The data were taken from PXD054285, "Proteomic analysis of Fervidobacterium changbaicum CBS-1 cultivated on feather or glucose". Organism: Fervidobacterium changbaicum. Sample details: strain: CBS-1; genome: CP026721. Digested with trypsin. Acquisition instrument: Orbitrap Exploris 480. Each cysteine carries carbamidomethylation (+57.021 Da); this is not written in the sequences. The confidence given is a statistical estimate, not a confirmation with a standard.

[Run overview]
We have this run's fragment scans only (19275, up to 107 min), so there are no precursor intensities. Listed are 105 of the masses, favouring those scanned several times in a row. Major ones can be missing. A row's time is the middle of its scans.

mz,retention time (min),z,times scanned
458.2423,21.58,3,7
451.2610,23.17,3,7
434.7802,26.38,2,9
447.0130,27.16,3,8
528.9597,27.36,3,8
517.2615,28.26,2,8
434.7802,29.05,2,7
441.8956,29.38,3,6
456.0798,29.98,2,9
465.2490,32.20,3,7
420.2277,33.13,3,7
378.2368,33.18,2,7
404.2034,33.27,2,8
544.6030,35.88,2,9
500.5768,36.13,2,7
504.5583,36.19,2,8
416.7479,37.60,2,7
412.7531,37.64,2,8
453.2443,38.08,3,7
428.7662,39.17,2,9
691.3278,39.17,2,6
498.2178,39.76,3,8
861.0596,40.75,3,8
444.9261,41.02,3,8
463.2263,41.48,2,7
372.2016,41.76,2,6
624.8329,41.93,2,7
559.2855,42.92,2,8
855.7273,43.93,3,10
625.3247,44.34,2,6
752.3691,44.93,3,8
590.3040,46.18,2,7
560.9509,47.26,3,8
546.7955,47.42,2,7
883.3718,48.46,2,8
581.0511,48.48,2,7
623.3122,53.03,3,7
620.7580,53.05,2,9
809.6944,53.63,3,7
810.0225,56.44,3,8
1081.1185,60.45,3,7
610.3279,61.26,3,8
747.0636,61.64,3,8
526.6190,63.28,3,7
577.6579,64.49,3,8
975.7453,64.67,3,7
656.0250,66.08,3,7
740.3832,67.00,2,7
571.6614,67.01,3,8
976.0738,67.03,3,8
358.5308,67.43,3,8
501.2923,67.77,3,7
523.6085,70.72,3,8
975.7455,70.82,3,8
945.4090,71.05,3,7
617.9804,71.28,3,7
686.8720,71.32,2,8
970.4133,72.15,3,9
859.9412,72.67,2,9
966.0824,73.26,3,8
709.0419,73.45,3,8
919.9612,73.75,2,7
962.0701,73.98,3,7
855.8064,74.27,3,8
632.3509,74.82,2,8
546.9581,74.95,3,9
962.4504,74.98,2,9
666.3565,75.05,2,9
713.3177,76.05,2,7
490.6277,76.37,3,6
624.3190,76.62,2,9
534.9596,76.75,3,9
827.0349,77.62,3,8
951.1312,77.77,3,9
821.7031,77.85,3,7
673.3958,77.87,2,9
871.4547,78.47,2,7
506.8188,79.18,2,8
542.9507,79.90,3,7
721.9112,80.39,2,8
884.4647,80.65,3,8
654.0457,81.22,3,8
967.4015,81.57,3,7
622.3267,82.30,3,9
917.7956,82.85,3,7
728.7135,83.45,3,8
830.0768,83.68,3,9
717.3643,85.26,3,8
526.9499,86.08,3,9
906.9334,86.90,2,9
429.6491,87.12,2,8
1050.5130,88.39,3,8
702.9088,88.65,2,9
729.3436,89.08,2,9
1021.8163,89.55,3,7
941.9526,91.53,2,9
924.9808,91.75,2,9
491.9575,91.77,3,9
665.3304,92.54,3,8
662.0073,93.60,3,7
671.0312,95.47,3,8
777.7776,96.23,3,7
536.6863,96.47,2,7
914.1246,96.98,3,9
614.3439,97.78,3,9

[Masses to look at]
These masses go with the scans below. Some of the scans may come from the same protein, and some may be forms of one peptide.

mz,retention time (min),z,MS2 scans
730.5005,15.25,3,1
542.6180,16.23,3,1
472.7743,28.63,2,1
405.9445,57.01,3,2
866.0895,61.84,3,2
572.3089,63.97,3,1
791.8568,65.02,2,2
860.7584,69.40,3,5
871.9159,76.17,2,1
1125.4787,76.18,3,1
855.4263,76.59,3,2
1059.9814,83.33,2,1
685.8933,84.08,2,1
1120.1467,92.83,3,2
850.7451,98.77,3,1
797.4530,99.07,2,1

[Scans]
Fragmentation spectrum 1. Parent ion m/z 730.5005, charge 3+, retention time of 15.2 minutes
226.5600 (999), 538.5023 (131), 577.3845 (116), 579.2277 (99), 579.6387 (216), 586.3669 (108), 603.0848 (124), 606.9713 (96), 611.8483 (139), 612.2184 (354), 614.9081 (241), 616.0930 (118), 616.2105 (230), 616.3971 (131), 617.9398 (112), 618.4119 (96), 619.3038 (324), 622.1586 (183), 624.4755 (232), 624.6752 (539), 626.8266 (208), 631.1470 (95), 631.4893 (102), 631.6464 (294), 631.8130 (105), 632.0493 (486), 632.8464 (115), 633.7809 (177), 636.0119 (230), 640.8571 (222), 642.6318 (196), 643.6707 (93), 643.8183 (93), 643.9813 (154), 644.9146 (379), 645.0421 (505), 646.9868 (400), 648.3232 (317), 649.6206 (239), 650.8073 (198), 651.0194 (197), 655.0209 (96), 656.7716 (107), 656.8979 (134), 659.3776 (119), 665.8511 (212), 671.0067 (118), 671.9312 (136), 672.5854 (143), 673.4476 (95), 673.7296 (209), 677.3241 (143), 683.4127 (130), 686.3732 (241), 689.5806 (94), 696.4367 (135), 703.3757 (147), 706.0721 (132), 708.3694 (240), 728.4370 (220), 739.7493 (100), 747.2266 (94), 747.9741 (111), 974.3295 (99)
Likeliest peptide: no reliable match

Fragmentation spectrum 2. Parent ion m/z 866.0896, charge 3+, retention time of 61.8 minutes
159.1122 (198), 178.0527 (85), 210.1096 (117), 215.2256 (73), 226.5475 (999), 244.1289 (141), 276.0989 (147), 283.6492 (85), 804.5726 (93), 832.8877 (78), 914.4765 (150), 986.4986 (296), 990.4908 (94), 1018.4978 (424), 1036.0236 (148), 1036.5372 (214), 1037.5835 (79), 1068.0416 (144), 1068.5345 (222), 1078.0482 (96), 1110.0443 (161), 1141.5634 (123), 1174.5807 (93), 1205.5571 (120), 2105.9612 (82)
Likeliest peptide: SVGAM(+15.99)VGSGGIVAITEDRCM(+15.99)VEVAR
Posterior probability: 0.60
Matched peaks:
1018.4978 y19²⁺
1068.0416 y20²⁺
1141.5634 y21²⁺
1205.5571 y23²⁺
244.1289 b3
986.4986 y19-CH4SO²⁺
2105.9612 b21-NH3
159.1122 a2
276.0989 internal GAM(+15.99)
1068.5345 y20²⁺ iso1

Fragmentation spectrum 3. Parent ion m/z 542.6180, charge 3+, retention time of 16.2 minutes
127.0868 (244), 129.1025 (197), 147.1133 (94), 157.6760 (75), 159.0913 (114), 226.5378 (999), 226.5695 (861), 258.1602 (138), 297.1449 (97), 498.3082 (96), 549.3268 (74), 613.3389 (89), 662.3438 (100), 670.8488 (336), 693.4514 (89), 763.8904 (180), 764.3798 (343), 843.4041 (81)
Likeliest peptide: VWDEAENRKHTIK
Posterior probability: 0.90
Source protein: Ornithine carbamoyltransferase (argF, A0ABX5QQI8)
Matched peaks:
147.1133 y1
498.3082 y4
613.3389 y10²⁺
670.8488 y11²⁺
763.8904 y12²⁺
129.1025 y1-H2O
662.3438 y11-NH3²⁺
258.1602 a2
159.0913 imm. W

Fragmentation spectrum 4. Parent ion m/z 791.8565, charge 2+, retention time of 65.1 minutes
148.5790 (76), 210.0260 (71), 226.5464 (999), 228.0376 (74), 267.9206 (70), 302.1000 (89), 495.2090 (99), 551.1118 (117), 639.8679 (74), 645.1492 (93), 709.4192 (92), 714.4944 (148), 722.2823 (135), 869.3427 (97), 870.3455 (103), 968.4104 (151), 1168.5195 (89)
Likeliest peptide: GEDITVVFGCNEDK
Posterior probability: 0.90
Matched peaks:
722.2823 y6
869.3427 y7
968.4104 y8
1168.5195 y10
302.1000 b3
870.3455 y7 iso1

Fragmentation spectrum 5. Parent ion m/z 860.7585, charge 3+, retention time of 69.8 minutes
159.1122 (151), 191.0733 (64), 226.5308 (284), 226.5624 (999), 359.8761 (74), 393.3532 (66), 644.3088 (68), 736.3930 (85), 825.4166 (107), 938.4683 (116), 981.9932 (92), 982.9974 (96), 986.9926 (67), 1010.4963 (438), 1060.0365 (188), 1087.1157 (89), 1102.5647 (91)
Likeliest peptide: SVGAM(+15.99)VGSGGIVAITEDRCMVEVAR
Posterior probability: 0.60
Matched peaks:
938.4683 y17²⁺
981.9932 y18²⁺
1010.4963 y19²⁺
1060.0365 y20²⁺
1102.5647 b13
159.1122 a2

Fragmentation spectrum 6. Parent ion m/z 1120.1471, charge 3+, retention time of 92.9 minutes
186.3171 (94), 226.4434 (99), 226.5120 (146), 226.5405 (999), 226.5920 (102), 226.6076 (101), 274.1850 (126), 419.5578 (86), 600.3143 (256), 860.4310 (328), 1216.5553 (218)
Likeliest peptide: NGEMEADVVEVMACNYGCIGGGGQPYPNDVR
Posterior probability: 0.60
Matched peaks:
274.1850 y2
600.3143 y5
860.4310 y7
1216.5553 y12

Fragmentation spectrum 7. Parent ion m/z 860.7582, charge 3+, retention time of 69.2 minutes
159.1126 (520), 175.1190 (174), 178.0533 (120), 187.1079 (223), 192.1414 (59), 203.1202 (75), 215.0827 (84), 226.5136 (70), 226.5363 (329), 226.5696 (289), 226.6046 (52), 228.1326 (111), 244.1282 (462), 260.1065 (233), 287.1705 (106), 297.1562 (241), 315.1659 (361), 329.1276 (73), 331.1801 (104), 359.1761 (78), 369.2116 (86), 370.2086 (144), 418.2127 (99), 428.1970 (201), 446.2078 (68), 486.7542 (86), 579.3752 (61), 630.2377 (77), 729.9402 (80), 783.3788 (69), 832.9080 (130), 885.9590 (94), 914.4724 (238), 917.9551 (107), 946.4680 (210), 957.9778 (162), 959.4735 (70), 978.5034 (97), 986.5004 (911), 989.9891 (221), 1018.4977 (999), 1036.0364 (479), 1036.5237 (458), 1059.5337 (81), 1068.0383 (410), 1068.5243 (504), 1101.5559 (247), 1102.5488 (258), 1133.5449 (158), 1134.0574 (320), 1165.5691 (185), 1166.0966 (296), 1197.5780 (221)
Likeliest peptide: SVGAMVGSGGIVAITEDRCM(+15.99)VEVAR
Posterior probability: 0.99
Matched peaks:
175.1190 y1
287.1705 y5²⁺
783.3788 y13²⁺
832.9080 y14²⁺
917.9551 y16²⁺
946.4680 y17²⁺
989.9891 y18²⁺
1018.4977 y19²⁺
1068.0383 y20²⁺
1133.5449 y21²⁺
1197.5780 y23²⁺
187.1079 b2
244.1282 b3
315.1659 b4
446.2078 b5
885.9590 y16-CH4SO²⁺
914.4724 y17-CH4SO²⁺
986.5004 y19-CH4SO²⁺
1036.0364 y20-CH4SO²⁺
1059.5337 y20-NH3²⁺
1101.5559 y21-CH4SO²⁺
297.1562 b4-H2O
428.1970 b5-H2O
159.1126 a2
418.2127 a5
228.1326 internal VGA
260.1065 internal GAM
359.1761 internal VGAM

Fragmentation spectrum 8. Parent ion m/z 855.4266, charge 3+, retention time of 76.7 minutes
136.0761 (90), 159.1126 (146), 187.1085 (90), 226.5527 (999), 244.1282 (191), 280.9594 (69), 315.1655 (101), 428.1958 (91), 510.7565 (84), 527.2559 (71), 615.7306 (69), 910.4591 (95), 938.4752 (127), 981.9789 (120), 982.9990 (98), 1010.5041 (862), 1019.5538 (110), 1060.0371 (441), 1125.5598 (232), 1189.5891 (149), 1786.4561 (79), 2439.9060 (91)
Relative to scan 7, this peptide measures about 15.99 Da lighter. Recurring here: that scan's b2, b3 and b4. Moved by the same mass, divided by the ion's charge: scan 7's y17²⁺ to 938.4752, y18²⁺ to 981.9789, y19²⁺ to 1010.5041, y20²⁺ to 1060.0371, y21²⁺ to 1125.5598.
Likeliest peptide: SVGAMVGSGGIVAITEDRCMVEVAR
Posterior probability: 0.90
Matched peaks:
510.7565 y8²⁺
938.4752 y17²⁺
981.9789 y18²⁺
1010.5041 y19²⁺
1060.0371 y20²⁺
1125.5598 y21²⁺
1189.5891 y23²⁺
187.1085 b2
244.1282 b3
315.1655 b4
428.1958 b5-H2O
527.2559 b6-H2O
159.1126 a2

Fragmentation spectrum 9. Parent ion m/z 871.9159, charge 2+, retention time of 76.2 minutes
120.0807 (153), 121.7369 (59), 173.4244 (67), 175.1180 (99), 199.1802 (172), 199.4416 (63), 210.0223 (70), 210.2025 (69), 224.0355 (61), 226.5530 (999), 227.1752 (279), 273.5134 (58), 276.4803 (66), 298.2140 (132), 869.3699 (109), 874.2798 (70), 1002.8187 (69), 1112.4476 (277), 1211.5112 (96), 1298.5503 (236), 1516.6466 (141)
Likeliest peptide: ILAFSVEDSEDFNTR
Posterior probability: 0.90
Matched peaks:
175.1180 y1
1112.4476 y9
1211.5112 y10
1298.5503 y11
1516.6466 y13
227.1752 b2
298.2140 b3
199.1802 a2
120.0807 imm. F

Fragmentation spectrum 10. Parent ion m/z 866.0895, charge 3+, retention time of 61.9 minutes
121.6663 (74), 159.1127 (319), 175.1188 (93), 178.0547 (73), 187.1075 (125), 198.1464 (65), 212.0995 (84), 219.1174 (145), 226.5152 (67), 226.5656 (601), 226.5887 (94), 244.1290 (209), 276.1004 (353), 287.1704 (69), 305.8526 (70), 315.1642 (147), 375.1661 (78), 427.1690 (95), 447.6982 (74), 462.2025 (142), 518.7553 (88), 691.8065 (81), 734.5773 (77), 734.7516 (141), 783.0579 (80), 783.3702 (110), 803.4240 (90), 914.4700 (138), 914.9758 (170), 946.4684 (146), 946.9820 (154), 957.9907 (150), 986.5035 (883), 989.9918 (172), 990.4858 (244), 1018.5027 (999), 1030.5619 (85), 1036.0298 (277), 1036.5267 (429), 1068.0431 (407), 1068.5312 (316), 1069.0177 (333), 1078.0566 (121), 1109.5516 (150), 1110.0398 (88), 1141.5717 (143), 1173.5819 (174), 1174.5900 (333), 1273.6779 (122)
Compared with scan 7, this peptide measures about 15.99 Da heavier. Recurring here: scan 7's b4, y1, y5²⁺, y13²⁺, y17²⁺, y18²⁺, y19²⁺ and y20²⁺. Shifted by that mass: scan 7's b5 to 462.2025.
Likeliest peptide: SVGAM(+15.99)VGSGGIVAITEDRCM(+15.99)VEVAR
Posterior probability: 0.90
Matched peaks:
175.1188 y1
287.1704 y5²⁺
518.7553 y8²⁺
783.3702 y13²⁺
946.4684 y17²⁺
989.9918 y18²⁺
1018.5027 y19²⁺
1068.0431 y20²⁺
187.1075 b2
244.1290 b3
315.1642 b4
462.2025 b5
914.4700 y17-CH4SO²⁺
957.9907 y18-CH4SO²⁺
986.5035 y19-CH4SO²⁺
1036.0298 y20-CH4SO²⁺
159.1127 a2
276.1004 internal GAM(+15.99)
914.9758 y17-CH4SO²⁺ iso1
990.4858 y18²⁺ iso1
1036.5267 y20-CH4SO²⁺ iso1

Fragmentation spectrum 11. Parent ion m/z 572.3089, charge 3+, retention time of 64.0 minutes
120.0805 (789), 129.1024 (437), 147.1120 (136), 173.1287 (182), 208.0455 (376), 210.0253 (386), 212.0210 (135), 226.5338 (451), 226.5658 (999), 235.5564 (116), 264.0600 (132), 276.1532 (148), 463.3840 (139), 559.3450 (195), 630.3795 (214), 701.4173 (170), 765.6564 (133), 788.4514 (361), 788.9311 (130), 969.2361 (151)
Likeliest peptide: FGAGHVGTSISAALGIEK
Posterior probability: 0.90
Matched peaks:
147.1120 y1
276.1532 y2
559.3450 y5
630.3795 y6
701.4173 y7
788.4514 y8
129.1024 y1-H2O
120.0805 imm. F

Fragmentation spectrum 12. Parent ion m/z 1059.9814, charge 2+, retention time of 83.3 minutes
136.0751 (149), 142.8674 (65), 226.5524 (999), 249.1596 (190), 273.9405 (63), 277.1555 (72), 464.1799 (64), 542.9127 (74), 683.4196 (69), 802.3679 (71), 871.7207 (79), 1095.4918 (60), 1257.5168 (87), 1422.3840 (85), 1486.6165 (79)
Likeliest peptide: YIEQVTQYYEEFEYSK
Posterior probability: 0.90
Matched peaks:
802.3679 y6
1257.5168 y9
1486.6165 y11
277.1555 b2
249.1596 a2
136.0751 imm. Y

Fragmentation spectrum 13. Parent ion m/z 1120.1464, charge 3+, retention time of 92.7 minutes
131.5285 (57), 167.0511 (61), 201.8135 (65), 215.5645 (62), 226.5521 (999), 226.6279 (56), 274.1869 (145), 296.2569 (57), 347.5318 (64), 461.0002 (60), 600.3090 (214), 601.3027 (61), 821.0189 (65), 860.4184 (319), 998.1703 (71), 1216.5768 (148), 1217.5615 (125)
Likeliest peptide: NGEMEADVVEVMACNYGCIGGGGQPYPNDVR
Posterior probability: 0.60
Matched peaks:
274.1869 y2
600.3090 y5
860.4184 y7
1216.5768 y12

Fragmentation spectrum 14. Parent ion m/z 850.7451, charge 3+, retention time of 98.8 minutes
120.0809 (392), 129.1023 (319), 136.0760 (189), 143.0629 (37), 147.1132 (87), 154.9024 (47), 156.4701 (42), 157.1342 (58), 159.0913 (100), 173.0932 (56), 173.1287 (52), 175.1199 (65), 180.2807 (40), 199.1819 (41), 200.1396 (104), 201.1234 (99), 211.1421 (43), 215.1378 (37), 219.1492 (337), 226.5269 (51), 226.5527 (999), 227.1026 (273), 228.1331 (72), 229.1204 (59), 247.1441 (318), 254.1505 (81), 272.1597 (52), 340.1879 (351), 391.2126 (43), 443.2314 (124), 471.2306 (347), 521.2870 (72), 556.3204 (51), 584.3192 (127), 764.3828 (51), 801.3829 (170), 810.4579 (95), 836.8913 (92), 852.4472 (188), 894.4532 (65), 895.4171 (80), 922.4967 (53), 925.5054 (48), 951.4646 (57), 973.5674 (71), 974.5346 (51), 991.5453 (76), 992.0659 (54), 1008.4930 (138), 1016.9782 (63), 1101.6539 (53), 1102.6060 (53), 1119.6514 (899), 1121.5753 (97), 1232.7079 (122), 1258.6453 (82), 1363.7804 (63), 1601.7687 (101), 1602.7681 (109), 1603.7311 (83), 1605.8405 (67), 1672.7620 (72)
Likeliest peptide: VFVTAMDIAPMDHLLMQDAFQR as its M+1 isotope
Posterior probability: 0.90
Matched peaks:
175.1199 y1
521.2870 y4
764.3828 y6
895.4171 y7
1008.4930 y8
1121.5753 y9
1258.6453 y10
1601.7687 y13
801.3829 y13²⁺
1672.7620 y14
836.8913 y14²⁺
247.1441 b2
219.1492 a2
254.1505 internal VTA-H2O
272.1597 internal VTA
120.0809 imm. F
1602.7681 y13 iso1

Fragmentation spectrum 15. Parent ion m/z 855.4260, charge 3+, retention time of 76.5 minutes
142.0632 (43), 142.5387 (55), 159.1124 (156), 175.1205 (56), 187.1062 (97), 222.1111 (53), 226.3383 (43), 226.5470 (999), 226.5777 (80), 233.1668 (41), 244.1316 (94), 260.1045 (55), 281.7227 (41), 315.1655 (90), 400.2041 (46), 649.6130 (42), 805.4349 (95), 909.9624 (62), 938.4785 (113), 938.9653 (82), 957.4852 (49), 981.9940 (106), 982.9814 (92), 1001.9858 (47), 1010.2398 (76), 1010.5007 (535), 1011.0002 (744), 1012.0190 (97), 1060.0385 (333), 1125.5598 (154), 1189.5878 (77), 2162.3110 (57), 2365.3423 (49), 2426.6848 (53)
Same precursor as scan 8 and at about the same time. The peaks in common include scan 8's b3, b4, y17²⁺, y18²⁺, y19²⁺, y20²⁺, y21²⁺ and y23²⁺.
Likeliest peptide: SVGAMVGSGGIVAITEDRCMVEVAR
Posterior probability: 0.90
Matched peaks:
175.1205 y1
909.9624 y16²⁺
938.4785 y17²⁺
981.9940 y18²⁺
1010.5007 y19²⁺
1060.0385 y20²⁺
1125.5598 y21²⁺
1189.5878 y23²⁺
187.1062 b2
244.1316 b3
315.1655 b4
1001.9858 y19-NH3²⁺
159.1124 a2
1011.0002 y19²⁺ iso1

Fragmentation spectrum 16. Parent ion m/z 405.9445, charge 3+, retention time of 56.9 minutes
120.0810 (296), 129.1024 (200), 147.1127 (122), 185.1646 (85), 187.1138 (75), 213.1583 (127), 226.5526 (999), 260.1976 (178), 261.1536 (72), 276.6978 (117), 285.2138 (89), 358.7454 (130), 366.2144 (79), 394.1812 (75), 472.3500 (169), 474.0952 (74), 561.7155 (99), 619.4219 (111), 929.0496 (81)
Likeliest peptide: KKLNLFLVLK
Posterior probability: 0.99
Source protein: DNA-directed RNA polymerase subunit beta (rpoB, A0ABX5QTE0)
Matched peaks:
147.1127 y1
260.1976 y2
472.3500 y4
619.4219 y5
129.1024 b2²⁺
120.0810 imm. F

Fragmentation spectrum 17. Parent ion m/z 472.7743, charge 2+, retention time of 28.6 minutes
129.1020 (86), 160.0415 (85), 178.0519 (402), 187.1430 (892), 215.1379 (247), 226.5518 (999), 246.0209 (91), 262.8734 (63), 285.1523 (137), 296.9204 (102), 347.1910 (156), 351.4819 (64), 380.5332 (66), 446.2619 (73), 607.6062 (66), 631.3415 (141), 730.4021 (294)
Likeliest peptide: TLVNAVAEK
Posterior probability: 0.99
Matched peaks:
347.1910 y3
446.2619 y4
631.3415 y6
730.4021 y7
215.1379 b2
129.1020 y1-H2O
187.1430 a2
285.1523 internal VNA

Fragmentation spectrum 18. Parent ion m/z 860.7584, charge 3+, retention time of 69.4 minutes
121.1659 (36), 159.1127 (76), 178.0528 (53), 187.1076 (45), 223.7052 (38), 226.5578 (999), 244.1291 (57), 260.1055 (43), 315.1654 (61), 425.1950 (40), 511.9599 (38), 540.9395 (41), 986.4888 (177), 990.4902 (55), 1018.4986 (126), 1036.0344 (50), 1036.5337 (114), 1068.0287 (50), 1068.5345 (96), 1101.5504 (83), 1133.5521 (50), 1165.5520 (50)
The same precursor as scan 7 and at about the same time. Recurring here: scan 7's b2, b3, b4, y19²⁺, y20²⁺ and y21²⁺.
Likeliest peptide: SVGAMVGSGGIVAITEDRCM(+15.99)VEVAR
Posterior probability: 0.60
Matched peaks:
1018.4986 y19²⁺
1068.0287 y20²⁺
1133.5521 y21²⁺
187.1076 b2
244.1291 b3
315.1654 b4
1036.0344 y20-CH4SO²⁺
1101.5504 y21-CH4SO²⁺
159.1127 a2
260.1055 internal GAM
1036.5337 y20-CH4SO²⁺ iso1
1068.5345 y20²⁺ iso1

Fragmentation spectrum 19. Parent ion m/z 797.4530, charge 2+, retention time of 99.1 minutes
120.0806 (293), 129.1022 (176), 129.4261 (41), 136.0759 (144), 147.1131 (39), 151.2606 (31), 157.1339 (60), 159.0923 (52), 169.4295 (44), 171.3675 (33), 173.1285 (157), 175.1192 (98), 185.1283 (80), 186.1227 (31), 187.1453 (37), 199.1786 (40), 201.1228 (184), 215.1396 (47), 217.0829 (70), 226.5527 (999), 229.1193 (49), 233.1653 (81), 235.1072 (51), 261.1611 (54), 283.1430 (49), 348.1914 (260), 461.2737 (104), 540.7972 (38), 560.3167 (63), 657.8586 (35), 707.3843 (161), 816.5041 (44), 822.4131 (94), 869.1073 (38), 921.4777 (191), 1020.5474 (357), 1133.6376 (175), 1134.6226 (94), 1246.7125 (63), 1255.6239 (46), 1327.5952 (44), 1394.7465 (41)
Likeliest peptide: TVFLIVVDFGVGTAR
Posterior probability: 0.99
Matched peaks:
175.1192 y1
560.3167 y6
707.3843 y7
822.4131 y8
921.4777 y9
1020.5474 y10
1133.6376 y11
1246.7125 y12
201.1228 b2
348.1914 b3
461.2737 b4
173.1285 a2
233.1653 internal FL-CO
261.1611 internal FL
120.0806 imm. F

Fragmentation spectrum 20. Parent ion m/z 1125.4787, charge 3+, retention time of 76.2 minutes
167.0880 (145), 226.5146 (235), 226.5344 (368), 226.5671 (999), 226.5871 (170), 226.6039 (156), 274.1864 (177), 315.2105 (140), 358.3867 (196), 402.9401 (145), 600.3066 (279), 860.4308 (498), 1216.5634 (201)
Likeliest peptide: NGEM(+15.99)EADVVEVMACNYGCIGGGGQPYPNDVR
Posterior probability: 0.30
Competing matches: NGEMEADVVEVM(+15.99)ACNYGCIGGGGQPYPNDVR 0.30
Matched peaks (first sequence):
274.1864 y2
600.3066 y5
860.4308 y7
1216.5634 y12

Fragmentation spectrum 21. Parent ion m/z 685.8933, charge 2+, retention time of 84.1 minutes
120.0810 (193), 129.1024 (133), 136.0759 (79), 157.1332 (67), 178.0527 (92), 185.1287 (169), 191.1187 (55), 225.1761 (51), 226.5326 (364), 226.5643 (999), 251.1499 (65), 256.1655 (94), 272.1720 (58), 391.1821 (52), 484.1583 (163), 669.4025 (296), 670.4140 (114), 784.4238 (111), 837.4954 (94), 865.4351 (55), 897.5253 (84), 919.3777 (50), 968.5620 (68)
Likeliest peptide: ALAFAIDPNVIAR
Posterior probability: 0.99
Source protein: ABC transporter substrate-binding protein (CBS1_06745, A0ABX5QSM1)
Matched peaks:
669.4025 y6
784.4238 y7
897.5253 y8
968.5620 y9
185.1287 b2
256.1655 b3
157.1332 a2
120.0810 imm. F

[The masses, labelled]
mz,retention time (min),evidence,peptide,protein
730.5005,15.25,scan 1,unlabelled,-
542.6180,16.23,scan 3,VWDEAENRKHTIK,argF
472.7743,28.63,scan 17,TLVNAVAEK,-
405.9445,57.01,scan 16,KKLNLFLVLK,rpoB
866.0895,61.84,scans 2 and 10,SVGAM(+15.99)VGSGGIVAITEDRCM(+15.99)VEVAR,-
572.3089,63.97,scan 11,FGAGHVGTSISAALGIEK,-
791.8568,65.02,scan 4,GEDITVVFGCNEDK,-
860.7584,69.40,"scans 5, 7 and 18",SVGAMVGSGGIVAITEDRCM(+15.99)VEVAR,-
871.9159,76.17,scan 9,ILAFSVEDSEDFNTR,-
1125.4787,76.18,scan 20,NGEM(+15.99)EADVVEVMACNYGCIGGGGQPYPNDVR (only a guess),-
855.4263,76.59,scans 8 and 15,SVGAMVGSGGIVAITEDRCMVEVAR,-
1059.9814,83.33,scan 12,YIEQVTQYYEEFEYSK,-
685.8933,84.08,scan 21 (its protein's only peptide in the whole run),ALAFAIDPNVIAR,ABC transporter substrate-binding protein (A0ABX5QSM1) (rests on one peptide)
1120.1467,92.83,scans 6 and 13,NGEMEADVVEVMACNYGCIGGGGQPYPNDVR (uncertain),-
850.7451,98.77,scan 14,VFVTAMDIAPMDHLLMQDAFQR as its M+1 isotope,-
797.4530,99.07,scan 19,TVFLIVVDFGVGTAR,-